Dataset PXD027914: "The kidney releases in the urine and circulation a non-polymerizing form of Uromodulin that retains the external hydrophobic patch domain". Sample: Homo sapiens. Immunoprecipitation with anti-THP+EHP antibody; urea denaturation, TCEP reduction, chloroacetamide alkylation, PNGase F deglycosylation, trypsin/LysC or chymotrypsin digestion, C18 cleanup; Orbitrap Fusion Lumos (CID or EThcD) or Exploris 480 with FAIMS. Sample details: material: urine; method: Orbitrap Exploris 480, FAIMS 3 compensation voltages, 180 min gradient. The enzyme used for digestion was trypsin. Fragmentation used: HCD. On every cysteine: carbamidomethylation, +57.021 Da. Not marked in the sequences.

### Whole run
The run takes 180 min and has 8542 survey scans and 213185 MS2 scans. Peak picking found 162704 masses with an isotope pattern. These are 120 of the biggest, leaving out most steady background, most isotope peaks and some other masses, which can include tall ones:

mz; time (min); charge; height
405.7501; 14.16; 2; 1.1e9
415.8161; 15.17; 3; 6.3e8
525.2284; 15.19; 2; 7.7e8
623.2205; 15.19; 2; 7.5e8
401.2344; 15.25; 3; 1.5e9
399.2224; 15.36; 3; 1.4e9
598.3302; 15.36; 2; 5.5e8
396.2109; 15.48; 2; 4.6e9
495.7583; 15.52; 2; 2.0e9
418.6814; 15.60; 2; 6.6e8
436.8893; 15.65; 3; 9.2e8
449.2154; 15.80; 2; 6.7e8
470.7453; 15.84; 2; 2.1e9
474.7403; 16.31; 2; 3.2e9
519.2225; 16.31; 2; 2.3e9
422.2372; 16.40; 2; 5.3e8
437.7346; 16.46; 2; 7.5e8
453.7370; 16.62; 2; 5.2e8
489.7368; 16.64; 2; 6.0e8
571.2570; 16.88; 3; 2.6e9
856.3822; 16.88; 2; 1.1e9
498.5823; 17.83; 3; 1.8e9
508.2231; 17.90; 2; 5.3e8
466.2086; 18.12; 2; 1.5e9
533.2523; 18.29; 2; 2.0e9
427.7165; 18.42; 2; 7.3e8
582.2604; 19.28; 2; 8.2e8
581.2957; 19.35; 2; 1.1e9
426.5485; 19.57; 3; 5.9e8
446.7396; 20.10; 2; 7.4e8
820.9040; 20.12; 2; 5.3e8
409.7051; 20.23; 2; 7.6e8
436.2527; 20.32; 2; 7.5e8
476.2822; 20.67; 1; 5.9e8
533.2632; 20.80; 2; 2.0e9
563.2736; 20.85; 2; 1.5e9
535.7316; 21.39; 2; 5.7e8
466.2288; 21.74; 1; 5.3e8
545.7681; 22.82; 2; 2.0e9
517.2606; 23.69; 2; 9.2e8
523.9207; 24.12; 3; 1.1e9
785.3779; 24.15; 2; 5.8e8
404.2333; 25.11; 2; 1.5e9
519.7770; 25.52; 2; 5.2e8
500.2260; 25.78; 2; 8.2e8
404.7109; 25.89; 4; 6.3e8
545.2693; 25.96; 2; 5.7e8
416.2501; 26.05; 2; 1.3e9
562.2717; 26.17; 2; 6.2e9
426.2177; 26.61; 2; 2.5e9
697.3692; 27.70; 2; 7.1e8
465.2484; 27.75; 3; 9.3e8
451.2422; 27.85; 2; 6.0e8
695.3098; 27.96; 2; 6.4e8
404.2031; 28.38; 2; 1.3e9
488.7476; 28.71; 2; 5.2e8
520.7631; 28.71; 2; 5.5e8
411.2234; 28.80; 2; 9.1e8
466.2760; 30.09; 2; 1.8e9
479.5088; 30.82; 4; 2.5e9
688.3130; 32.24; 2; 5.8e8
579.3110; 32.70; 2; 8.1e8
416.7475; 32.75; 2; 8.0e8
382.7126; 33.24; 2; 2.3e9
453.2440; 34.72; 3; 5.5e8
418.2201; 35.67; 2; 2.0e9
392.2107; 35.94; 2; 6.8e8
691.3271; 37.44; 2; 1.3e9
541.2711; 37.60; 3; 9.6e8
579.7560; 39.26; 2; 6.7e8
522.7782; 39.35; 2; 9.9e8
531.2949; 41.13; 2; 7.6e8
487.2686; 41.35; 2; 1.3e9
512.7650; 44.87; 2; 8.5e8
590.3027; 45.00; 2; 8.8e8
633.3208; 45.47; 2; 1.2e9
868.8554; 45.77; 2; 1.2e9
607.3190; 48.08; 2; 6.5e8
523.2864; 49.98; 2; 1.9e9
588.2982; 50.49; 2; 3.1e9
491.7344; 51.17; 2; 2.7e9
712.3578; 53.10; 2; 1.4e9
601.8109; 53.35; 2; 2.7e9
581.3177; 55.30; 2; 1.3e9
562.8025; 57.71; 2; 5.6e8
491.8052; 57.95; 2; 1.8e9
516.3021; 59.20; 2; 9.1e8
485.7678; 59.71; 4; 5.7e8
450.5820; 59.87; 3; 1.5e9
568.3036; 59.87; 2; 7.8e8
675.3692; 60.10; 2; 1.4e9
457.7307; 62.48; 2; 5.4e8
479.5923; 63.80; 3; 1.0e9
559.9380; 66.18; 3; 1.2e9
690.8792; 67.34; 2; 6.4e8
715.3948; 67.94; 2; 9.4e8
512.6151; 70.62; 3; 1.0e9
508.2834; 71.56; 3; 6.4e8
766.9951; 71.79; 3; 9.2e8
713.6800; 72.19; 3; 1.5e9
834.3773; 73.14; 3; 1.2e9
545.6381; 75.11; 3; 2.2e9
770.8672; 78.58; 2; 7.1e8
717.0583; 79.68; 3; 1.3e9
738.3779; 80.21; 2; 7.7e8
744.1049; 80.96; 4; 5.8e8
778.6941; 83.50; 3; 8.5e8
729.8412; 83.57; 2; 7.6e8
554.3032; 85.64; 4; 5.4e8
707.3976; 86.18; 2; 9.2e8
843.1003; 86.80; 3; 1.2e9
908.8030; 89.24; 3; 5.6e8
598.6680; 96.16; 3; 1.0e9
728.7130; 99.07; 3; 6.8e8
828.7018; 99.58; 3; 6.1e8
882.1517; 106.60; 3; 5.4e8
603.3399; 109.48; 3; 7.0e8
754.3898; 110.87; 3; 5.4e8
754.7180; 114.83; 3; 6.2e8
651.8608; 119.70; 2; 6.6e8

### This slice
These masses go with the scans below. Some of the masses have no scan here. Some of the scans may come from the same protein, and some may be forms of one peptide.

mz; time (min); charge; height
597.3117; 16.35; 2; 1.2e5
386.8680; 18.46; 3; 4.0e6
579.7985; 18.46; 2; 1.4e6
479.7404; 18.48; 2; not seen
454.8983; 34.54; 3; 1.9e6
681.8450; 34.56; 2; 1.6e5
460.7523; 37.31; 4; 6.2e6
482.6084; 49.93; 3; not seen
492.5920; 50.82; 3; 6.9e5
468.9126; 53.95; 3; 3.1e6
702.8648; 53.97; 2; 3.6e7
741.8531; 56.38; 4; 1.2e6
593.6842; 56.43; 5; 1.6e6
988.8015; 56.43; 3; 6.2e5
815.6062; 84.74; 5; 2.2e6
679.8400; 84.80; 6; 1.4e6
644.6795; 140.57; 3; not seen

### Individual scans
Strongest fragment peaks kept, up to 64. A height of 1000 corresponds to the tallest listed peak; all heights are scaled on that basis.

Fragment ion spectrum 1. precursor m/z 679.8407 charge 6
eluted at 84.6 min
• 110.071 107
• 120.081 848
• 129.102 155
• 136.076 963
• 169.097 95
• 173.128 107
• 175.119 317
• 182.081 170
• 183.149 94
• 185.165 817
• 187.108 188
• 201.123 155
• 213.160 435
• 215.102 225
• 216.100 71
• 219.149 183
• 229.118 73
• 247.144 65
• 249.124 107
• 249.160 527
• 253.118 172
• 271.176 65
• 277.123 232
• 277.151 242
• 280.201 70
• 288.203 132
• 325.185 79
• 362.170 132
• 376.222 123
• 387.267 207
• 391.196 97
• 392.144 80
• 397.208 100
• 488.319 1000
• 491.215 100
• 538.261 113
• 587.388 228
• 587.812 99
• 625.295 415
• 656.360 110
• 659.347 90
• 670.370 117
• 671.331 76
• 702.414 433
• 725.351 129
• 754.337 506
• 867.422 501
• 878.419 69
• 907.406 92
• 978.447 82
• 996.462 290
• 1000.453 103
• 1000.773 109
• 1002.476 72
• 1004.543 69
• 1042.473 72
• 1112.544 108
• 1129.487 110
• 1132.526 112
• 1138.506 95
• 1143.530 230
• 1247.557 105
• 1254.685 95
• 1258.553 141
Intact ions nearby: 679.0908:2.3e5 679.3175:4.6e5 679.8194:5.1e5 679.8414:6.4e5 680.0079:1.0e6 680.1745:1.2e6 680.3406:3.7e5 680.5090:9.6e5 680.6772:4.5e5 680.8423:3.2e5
Best candidate: VLYLSAFTSKDEGTYTCALHHSGHSPPISSQN(+0.98)VTVLR (good)
From: Thy-1 membrane glycoprotein (THY1, P04216)
Fragment annotation:
110.071	H immonium
120.081	F immonium
136.076	Y immonium
173.128	int LS-CO
175.119	y1
185.165	a2
187.108	int N(+0.98)V-CO
201.123	int LS
213.160	b2
215.102	int N(+0.98)V
216.100	int SQ
249.124	int FT
271.176	y2-NH3
288.203	y2
376.222	b3
387.267	y3
488.319	y4
587.388	y5
656.360	y12 2+
702.414	y6
1004.543	y9

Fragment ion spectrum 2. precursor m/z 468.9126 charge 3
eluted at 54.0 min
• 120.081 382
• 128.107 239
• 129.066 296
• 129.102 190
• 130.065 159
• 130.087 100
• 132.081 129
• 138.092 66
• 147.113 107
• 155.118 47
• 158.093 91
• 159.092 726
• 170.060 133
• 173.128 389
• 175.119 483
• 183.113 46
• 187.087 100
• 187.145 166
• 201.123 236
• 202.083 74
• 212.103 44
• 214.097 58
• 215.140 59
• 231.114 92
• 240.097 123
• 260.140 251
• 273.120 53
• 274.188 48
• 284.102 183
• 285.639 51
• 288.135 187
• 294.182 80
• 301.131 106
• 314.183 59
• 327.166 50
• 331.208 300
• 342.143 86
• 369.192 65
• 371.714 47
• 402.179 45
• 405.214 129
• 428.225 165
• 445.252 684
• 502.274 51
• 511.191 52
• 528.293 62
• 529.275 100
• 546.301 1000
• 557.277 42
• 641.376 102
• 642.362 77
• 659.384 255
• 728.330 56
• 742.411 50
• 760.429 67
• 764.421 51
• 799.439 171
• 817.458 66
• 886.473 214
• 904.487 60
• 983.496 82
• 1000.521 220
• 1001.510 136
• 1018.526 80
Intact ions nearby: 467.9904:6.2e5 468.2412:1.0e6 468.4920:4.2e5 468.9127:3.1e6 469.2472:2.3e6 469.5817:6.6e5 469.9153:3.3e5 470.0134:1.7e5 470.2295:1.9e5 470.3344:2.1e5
Best candidate: VTWNSGTLTNGVR (firm)
Fragment annotation:
158.093	y1-NH3
159.092	W immonium
173.128	a2
175.119	y1
183.113	b2-H2O
187.145	int TL-CO
201.123	b2
202.083	int NS
215.140	int TL
260.140	int TW-CO
273.120	int TNG
274.188	y2
288.135	int TW
301.131	int WN
314.183	y3-NH3
331.208	y3
369.192	b3-H2O
371.714	y7-H2O 2+
402.179	int TWN
428.225	y4-NH3
445.252	y4
528.293	y5-H2O
529.275	y5-NH3
546.301	y5
641.376	y6-H2O
642.362	y6-NH3
659.384	y6
728.330	b7-H2O
760.429	y7
799.439	y8-H2O
817.458	y8
886.473	y9-H2O
904.487	y9
1000.521	y10-H2O
1001.510	y10-NH3
1018.526	y10

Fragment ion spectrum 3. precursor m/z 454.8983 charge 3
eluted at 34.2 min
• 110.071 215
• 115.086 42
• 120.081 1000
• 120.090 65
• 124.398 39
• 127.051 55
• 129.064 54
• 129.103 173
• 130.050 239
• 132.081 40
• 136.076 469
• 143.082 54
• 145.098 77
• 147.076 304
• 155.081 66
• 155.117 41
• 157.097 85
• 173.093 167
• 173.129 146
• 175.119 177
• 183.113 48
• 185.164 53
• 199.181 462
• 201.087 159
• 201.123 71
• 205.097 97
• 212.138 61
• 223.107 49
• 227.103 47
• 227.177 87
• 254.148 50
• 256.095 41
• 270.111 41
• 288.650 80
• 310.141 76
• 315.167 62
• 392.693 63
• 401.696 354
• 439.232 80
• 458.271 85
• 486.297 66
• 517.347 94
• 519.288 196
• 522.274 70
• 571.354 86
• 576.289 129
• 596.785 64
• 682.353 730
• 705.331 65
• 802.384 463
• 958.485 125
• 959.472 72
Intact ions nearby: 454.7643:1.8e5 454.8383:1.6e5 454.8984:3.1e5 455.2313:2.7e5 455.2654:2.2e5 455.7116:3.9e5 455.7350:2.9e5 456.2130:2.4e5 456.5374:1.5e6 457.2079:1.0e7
Best candidate: FGTVGVPEHTYR (firm)
From: Thy-1 membrane glycoprotein (THY1, P04216)
Fragment annotation:
110.071	H immonium
120.081	F immonium
129.103	int VG-CO
136.076	Y immonium
157.097	int VG
173.129	int TV-CO
175.119	y1
183.113	int TV-H2O
201.123	int TV
205.097	b2
227.103	int PE
254.148	int GVP
288.650	y4 2+
315.167	int GTVG
392.693	y6-H2O 2+
401.696	y6 2+
439.232	y3
576.289	y4
705.331	y5
802.384	y6

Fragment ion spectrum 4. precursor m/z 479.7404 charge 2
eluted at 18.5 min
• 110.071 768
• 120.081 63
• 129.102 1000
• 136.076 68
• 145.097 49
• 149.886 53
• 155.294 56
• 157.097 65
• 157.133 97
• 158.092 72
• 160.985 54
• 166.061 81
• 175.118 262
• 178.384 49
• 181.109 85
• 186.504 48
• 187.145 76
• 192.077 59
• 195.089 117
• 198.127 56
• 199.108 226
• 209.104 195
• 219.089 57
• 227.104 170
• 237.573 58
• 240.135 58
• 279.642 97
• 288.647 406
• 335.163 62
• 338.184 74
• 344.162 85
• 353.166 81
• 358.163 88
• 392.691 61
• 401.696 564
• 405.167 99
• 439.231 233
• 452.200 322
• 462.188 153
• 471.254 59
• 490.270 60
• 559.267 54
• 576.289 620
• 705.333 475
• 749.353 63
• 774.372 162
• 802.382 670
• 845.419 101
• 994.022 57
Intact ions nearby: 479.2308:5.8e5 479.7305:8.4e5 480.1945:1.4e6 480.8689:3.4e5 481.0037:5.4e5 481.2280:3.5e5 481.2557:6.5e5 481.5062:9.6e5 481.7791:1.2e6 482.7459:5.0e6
Relative to scan 3, this peptide measures about 404.21 Da lighter. The peaks in common include scan 3's y1, y3, y4, y4 2+, y5, y6 and y6 2+.
Best candidate: GVPEHTYR (firm)
From: Thy-1 membrane glycoprotein (THY1, P04216)
Fragment annotation:
110.071	H immonium
129.102	a2
136.076	Y immonium
157.097	b2
158.092	y1-NH3
175.118	y1
199.108	int PE-CO
227.104	int PE
279.642	y4-H2O 2+
288.647	y4 2+
338.184	y2
344.162	y5-H2O 2+
353.166	y5 2+
392.691	b7 2+
401.696	y6 2+
439.231	y3
559.267	y4-NH3
576.289	y4
705.333	y5
802.382	y6

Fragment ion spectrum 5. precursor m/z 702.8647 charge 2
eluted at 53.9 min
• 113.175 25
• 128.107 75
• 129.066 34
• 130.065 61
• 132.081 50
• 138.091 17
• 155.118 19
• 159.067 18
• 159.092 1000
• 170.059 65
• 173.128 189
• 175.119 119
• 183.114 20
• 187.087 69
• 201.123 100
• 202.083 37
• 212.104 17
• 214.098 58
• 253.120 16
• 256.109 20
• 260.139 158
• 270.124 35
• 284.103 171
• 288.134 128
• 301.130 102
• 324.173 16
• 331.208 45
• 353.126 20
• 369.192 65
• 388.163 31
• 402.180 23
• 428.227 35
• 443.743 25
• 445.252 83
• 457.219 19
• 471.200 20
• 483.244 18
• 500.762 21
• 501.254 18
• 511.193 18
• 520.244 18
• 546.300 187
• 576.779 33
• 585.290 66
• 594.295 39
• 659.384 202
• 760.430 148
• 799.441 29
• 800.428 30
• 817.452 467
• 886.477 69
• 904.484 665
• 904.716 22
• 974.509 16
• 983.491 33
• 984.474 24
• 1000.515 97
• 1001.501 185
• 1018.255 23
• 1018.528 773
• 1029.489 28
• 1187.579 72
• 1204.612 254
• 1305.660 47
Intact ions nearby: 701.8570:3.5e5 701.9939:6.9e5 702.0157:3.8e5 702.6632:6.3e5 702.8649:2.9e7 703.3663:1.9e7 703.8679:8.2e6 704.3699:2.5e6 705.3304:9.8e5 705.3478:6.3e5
The same neutral mass as scan 2, in a different charge state and at about the same time. The peaks in common include scan 2's y3, y4, y5, y6, y7, y8, y9 and y10.
Best candidate: VTWNSGTLTNGVR (firm)
Fragment annotation:
159.092	W immonium
173.128	a2
175.119	y1
183.114	b2-H2O
201.123	b2
202.083	int NS
260.139	int TW-CO
270.124	int TW-H2O
288.134	int TW
301.130	int WN
331.208	y3
369.192	b3-H2O
388.163	int WNS
402.180	int TWN
428.227	y4-NH3
443.743	y9-H2O 2+
445.252	y4
500.762	y10-H2O 2+
546.300	y5
594.295	y11-NH3 2+
659.384	y6
760.430	y7
799.441	y8-H2O
800.428	y8-NH3
817.452	y8
886.477	y9-H2O
904.484	y9
1000.515	y10-H2O
1001.501	y10-NH3
1018.528	y10
1187.579	y11-NH3
1204.612	y11
1305.660	y12

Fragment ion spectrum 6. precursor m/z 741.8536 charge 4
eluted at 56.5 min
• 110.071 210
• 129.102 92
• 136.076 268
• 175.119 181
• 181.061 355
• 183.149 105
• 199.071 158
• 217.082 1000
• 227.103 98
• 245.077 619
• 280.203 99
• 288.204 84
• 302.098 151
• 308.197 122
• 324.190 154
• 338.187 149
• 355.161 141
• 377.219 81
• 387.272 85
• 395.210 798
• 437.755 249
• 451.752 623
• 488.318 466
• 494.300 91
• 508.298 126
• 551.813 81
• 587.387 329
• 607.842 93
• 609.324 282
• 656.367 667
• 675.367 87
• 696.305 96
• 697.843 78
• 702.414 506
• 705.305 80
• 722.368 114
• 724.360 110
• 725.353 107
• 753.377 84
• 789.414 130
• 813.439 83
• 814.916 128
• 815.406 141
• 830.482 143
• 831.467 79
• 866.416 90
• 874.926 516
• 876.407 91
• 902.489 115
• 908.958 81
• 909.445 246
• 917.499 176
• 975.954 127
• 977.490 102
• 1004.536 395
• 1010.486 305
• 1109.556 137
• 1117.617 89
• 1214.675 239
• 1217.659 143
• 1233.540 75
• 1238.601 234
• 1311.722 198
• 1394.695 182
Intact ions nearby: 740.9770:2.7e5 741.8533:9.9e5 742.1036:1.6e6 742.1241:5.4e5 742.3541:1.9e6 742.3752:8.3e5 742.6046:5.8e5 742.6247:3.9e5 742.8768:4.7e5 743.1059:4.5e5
Against scan 1, the neutral mass is about 1109.62 Da lighter. Recurring here: scan 1's y1, y2, y3, y4, y5, y6, y9 and y12 2+.
Best candidate: DEGTYTCALHHSGHSPPISSQN(+0.98)VTVLR (firm)
From: Thy-1 membrane glycoprotein (THY1, P04216)
Fragment annotation:
110.071	H immonium
136.076	Y immonium
175.119	y1
217.082	a2
245.077	b2
288.204	y2
302.098	b3
308.197	int PPI
387.272	y3
488.318	y4
587.387	y5
607.842	y11 2+
656.367	y12 2+
702.414	y6
813.439	y7-NH3
830.482	y7
908.958	y17 2+
917.499	y8
977.490	y18 2+
1004.536	y9
1117.617	y10
1214.675	y11
1311.722	y12

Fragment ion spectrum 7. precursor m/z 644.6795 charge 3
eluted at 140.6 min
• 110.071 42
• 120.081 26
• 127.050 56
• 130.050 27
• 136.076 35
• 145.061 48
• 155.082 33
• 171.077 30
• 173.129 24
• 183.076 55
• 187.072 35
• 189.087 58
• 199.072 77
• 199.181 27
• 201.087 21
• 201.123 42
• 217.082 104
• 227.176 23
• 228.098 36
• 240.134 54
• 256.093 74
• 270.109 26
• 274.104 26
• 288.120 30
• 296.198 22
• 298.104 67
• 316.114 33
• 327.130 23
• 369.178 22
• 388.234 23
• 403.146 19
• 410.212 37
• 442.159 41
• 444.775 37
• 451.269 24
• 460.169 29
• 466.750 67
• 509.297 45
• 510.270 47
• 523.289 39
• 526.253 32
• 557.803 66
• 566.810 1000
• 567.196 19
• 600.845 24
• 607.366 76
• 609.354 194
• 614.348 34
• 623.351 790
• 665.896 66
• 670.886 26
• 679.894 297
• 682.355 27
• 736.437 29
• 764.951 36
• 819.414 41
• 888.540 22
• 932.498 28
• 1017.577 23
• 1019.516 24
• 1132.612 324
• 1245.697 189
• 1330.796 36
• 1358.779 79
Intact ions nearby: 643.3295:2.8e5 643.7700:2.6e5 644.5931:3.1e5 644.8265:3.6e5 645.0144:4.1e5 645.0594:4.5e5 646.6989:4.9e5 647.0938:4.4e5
Best candidate: LVKCEGISLLAQNTSWL (speculative)
From: Thy-1 membrane glycoprotein (THY1, P04216), if the peptide is right
Fragment annotation:
819.414	y7
932.498	y8
1132.612	y10
1245.697	y11

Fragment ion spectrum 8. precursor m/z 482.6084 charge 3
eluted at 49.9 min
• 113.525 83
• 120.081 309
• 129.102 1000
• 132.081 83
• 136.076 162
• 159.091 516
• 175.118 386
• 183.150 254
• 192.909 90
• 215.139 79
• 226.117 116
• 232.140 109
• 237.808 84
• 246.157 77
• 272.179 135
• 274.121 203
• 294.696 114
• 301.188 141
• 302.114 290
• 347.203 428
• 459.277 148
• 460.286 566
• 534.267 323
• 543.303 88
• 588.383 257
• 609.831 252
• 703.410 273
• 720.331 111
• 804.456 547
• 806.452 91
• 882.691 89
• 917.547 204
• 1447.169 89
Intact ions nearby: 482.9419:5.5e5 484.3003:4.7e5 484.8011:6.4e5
Best candidate: unknown

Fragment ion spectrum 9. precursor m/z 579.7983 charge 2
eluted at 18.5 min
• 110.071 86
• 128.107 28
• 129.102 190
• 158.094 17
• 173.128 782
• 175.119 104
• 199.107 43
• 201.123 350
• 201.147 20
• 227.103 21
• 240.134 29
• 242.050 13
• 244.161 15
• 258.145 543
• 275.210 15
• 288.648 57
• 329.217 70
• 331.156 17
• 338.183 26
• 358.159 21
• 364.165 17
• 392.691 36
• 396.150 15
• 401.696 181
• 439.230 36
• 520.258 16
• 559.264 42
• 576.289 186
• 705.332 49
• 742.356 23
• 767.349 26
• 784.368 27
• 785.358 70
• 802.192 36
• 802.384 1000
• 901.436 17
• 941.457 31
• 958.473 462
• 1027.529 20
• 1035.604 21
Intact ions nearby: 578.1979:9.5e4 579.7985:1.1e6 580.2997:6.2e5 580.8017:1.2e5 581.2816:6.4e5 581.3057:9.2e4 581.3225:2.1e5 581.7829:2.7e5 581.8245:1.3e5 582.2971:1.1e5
Against scan 4, this peptide measures about 200.12 Da heavier. The peaks in common include scan 4's y1, y2, y3, y4, y5, y6 and y6 2+.
Best candidate: TVGVPEHTYR (firm)
From: Thy-1 membrane glycoprotein (THY1, P04216)
Fragment annotation:
110.071	H immonium
158.094	y1-NH3
173.128	a2
175.119	y1
199.107	int PE-CO
201.123	b2
227.103	int PE
240.134	b3-H2O
258.145	b3
338.183	y2
392.691	y6-H2O 2+
401.696	y6 2+
439.230	y3
559.264	y4-NH3
576.289	y4
705.332	y5
784.368	y6-H2O
785.358	y6-NH3
802.384	y6
958.473	y8

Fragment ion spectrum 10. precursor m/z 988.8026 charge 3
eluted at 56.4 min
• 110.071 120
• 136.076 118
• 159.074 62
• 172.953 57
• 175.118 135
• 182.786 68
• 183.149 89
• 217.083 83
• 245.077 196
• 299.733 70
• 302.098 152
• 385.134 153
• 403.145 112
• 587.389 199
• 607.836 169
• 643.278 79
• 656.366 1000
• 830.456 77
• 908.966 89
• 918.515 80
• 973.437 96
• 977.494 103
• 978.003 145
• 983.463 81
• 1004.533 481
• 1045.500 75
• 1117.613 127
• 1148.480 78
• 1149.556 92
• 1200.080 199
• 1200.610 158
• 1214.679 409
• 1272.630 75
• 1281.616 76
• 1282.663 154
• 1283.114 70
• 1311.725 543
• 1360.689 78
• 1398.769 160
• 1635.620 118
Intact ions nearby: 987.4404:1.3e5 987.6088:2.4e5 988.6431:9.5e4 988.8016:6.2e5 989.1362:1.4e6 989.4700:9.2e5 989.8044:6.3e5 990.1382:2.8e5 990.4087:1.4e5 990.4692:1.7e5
The same neutral mass as scan 6, in a different charge state and at about the same time. The peaks in common include scan 6's y9, y10, y11, y11 2+, y12, y12 2+, y17 2+ and y18 2+.
Best candidate: DEGTYTCALHHSGHSPPISSQN(+0.98)VTVLR (good); or DEGTYTCALHHSGHSPPISSQ(+0.98)NVTVLR (speculative)
The doubt is over which residue is modified.
From: Thy-1 membrane glycoprotein (THY1, P04216)
Fragment annotation (best match):
110.071	H immonium
136.076	Y immonium
175.118	y1
217.083	a2
245.077	b2
302.098	b3
385.134	b4-H2O
403.145	b4
587.389	y5
607.836	y11 2+
643.278	b11 2+
656.366	y12 2+
830.456	y7
908.966	y17 2+
977.494	y18 2+
978.003	y18 2+ isotope
1004.533	y9
1117.613	y10
1148.480	b10
1149.556	y21 2+
1200.080	y22 2+
1214.679	y11
1272.630	y23-H2O 2+
1281.616	y23 2+
1311.725	y12
1360.689	y25 2+
1398.769	y13

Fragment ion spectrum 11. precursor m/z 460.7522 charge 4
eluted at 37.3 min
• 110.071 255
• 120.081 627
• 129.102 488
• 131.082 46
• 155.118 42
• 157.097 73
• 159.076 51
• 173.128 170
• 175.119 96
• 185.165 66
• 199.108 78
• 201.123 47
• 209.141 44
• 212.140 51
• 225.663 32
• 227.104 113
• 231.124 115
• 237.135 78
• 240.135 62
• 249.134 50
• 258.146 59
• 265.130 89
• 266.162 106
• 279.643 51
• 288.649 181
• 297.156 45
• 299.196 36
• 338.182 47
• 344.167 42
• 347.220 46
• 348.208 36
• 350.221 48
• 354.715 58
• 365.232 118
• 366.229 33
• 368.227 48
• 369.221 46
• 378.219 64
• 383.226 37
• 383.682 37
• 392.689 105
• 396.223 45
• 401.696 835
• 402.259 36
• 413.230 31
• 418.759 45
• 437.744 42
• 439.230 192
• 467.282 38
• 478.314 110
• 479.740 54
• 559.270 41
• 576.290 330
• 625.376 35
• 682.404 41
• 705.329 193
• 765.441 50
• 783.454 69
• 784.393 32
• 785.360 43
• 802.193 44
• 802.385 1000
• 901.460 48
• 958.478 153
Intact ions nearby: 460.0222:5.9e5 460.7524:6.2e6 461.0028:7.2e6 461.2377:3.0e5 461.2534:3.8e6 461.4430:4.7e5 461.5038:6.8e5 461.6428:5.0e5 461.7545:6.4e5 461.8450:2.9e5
Against scan 3, this peptide measures about 477.31 Da heavier. The peaks in common include scan 3's y1, y3, y4, y4 2+, y5, y6 and y6 2+. Moved by the same mass: that scan's b2 to 682.404 (b6 here).
Best candidate: KHVLFGTVGVPEHTYR (firm)
From: Thy-1 membrane glycoprotein (THY1, P04216)
Fragment annotation:
110.071	H immonium
120.081	F immonium
129.102	int VG-CO
131.082	int GT-CO
157.097	int VG
159.076	int GT
173.128	int TV-CO
175.119	y1
199.108	int PE-CO
201.123	int TV
209.141	int HV-CO
227.104	int PE
237.135	int HV
240.135	int GTV-H2O
249.134	b2-NH3
258.146	int GTV
266.162	b2
279.643	y4-H2O 2+
288.649	y4 2+
338.182	y2
344.167	y5-H2O 2+
347.220	b3-H2O
348.208	b3-NH3
350.221	int HVL
365.232	b3
383.226	b7-H2O 2+
392.689	y6-H2O 2+
401.696	y6 2+
439.230	y3
478.314	b4
479.740	y8 2+
559.270	y4-NH3
576.290	y4
625.376	b5
682.404	b6
705.329	y5
765.441	b7-H2O
783.454	b7
785.360	y6-NH3
802.385	y6
901.460	y7
958.478	y8

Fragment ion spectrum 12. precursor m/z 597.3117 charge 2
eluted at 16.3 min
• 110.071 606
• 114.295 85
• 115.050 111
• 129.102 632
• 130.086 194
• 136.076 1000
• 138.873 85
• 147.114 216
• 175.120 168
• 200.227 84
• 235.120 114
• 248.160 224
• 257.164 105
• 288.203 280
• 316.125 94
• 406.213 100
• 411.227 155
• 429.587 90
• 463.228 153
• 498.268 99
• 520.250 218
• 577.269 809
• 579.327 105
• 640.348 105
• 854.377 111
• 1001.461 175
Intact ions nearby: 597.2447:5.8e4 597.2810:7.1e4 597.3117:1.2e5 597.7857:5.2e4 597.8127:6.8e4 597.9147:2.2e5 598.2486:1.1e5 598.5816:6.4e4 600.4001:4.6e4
Best candidate: unassigned
Several fragments fit a peptide of similar m/z: GGSGGSYGGGGSGGGYGGGSGSR/3 at m/z 597.91, with b2 115.050, y1 175.120, b5 316.125, y5 463.228, y6 520.250, y7 577.269, y10 854.377

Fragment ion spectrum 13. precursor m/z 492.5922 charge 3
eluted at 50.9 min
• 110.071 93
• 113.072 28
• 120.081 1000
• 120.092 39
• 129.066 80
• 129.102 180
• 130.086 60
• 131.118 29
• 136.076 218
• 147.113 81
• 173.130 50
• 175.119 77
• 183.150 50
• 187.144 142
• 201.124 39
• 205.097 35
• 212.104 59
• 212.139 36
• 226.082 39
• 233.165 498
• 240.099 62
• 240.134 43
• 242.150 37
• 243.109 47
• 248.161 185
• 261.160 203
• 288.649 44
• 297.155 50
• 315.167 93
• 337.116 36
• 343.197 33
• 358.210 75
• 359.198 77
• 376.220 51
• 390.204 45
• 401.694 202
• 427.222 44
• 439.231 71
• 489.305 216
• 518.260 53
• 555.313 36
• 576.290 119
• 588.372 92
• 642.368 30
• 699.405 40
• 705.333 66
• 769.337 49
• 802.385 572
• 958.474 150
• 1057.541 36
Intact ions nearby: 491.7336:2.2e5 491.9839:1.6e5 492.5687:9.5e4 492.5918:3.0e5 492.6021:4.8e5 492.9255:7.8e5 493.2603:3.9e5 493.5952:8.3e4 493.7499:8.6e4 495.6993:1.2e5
Relative to scan 3, the neutral mass is about 113.08 Da heavier. The peaks in common include that scan's y1, y3, y4, y4 2+, y5, y6 and y6 2+.
Best candidate: LFGTVGVPEHTYR (firm)
From: Thy-1 membrane glycoprotein (THY1, P04216)
Fragment annotation:
110.071	H immonium
120.081	F immonium
136.076	Y immonium
173.130	int TV-CO
175.119	y1
201.124	int TV
205.097	int FG
233.165	a2
261.160	b2
288.649	y4 2+
315.167	int GTVG
401.694	y6 2+
439.231	y3
576.290	y4
705.333	y5
802.385	y6
958.474	y8
1057.541	y9

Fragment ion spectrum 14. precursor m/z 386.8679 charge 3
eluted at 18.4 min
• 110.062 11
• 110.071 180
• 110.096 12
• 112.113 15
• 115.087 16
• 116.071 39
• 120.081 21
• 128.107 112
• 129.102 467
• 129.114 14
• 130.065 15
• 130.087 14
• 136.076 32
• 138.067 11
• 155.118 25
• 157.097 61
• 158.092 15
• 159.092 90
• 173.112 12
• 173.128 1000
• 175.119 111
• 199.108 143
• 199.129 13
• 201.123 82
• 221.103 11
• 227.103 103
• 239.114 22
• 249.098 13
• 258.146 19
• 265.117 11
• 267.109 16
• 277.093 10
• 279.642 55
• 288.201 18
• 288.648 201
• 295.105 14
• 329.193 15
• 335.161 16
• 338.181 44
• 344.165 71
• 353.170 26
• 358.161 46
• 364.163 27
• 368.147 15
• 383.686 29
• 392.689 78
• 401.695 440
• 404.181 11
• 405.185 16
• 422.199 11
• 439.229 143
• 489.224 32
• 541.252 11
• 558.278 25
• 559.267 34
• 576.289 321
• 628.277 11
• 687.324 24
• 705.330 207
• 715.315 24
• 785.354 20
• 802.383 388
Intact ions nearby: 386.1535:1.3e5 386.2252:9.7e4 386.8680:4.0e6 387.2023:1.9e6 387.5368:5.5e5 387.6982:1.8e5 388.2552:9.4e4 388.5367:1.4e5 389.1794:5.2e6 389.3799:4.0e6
The same neutral mass as scan 9, at another charge and at about the same time. Recurring here: that scan's b3, y1, y2, y3, y4, y5, y6 and y6 2+.
Best candidate: TVGVPEHTYR (firm)
From: Thy-1 membrane glycoprotein (THY1, P04216)
Fragment annotation:
110.071	H immonium
129.102	int VG-CO
129.114	R immonium
136.076	Y immonium
157.097	int VG
158.092	y1-NH3
173.128	a2
175.119	y1
199.108	int PE-CO
201.123	b2
221.103	int HT-H2O
227.103	int PE
239.114	int HT
249.098	int EH-H2O
258.146	b3
265.117	int TY
267.109	int EH
279.642	y4-H2O 2+
288.648	y4 2+
338.181	y2
344.165	y5-H2O 2+
353.170	y5 2+
364.163	int PEH
392.689	y6-H2O 2+
401.695	y6 2+
422.199	y3-NH3
439.229	y3
558.278	y4-H2O
559.267	y4-NH3
576.289	y4
687.324	y5-H2O
705.330	y5
785.354	y6-NH3
802.383	y6

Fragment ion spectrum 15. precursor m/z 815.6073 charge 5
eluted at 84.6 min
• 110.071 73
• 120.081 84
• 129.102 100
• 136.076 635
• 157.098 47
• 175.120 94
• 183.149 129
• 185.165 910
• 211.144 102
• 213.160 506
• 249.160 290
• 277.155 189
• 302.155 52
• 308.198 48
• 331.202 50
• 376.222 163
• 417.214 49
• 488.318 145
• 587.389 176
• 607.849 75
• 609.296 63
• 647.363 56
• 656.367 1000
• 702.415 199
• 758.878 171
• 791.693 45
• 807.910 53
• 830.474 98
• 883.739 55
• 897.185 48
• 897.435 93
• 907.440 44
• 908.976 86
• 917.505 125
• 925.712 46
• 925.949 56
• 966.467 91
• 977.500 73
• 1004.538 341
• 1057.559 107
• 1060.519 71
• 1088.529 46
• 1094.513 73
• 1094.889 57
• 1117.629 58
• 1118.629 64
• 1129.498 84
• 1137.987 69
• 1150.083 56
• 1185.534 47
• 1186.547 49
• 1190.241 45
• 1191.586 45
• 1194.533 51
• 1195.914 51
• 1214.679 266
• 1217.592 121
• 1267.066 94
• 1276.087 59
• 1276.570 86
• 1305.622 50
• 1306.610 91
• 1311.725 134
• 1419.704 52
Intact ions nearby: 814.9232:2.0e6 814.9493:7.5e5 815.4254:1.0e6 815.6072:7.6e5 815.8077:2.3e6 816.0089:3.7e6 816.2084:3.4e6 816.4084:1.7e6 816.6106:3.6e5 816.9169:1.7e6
The same neutral mass as scan 1, in a different charge state and at about the same time. Shared peaks include that scan's b2, b3, y1, y4, y5, y6, y9 and y12 2+.
Best candidate: VLYLSAFTSKDEGTYTCALHHSGHSPPISSQN(+0.98)VTVLR (good)
From: Thy-1 membrane glycoprotein (THY1, P04216)
Fragment annotation:
110.071	H immonium
120.081	F immonium
136.076	Y immonium
175.120	y1
183.149	int PI-CO
185.165	a2
211.144	int PI
213.160	b2
249.160	int LY-CO
277.155	int LY
308.198	int PPI
376.222	b3
488.318	y4
587.389	y5
607.849	y11 2+
647.363	y12-H2O 2+
656.367	y12 2+
702.415	y6
830.474	y7
907.440	y25 3+
908.976	y17 2+
917.505	y8
977.500	y18 2+
1004.538	y9
1060.519	y29 3+
1117.629	y10
1118.629	y10 isotope
1191.586	y22-NH3 2+
1195.914	y33 3+
1214.679	y11
1311.725	y12

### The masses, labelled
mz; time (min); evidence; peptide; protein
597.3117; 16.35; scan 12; unknown; -
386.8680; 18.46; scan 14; TVGVPEHTYR; THY1
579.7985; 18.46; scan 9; TVGVPEHTYR; THY1
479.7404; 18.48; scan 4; GVPEHTYR; THY1
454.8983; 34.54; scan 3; FGTVGVPEHTYR; THY1
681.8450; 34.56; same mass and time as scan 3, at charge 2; FGTVGVPEHTYR; THY1
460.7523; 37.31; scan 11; KHVLFGTVGVPEHTYR; THY1
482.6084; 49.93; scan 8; unknown; -
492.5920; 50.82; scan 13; LFGTVGVPEHTYR; THY1
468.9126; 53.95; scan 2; VTWNSGTLTNGVR; -
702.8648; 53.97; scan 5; VTWNSGTLTNGVR; -
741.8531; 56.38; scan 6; DEGTYTCALHHSGHSPPISSQN(+0.98)VTVLR; THY1
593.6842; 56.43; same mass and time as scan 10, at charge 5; DEGTYTCALHHSGHSPPISSQN(+0.98)VTVLR (site uncertain); THY1
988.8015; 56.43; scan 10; DEGTYTCALHHSGHSPPISSQN(+0.98)VTVLR (site uncertain); THY1
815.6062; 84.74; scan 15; VLYLSAFTSKDEGTYTCALHHSGHSPPISSQN(+0.98)VTVLR; THY1
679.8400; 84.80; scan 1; VLYLSAFTSKDEGTYTCALHHSGHSPPISSQN(+0.98)VTVLR; THY1
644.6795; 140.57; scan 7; LVKCEGISLLAQNTSWL (only a guess); THY1, if the peptide is right

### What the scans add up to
- Scans 1, 3, 4, 6, 9, 10, 11, 13, 14 and 15: 7 peptides of Thy-1 membrane glycoprotein (THY1, P04216). These scans cover residues 60-75 and 88-124 of its 161 residues. Scan 7 may belong here too.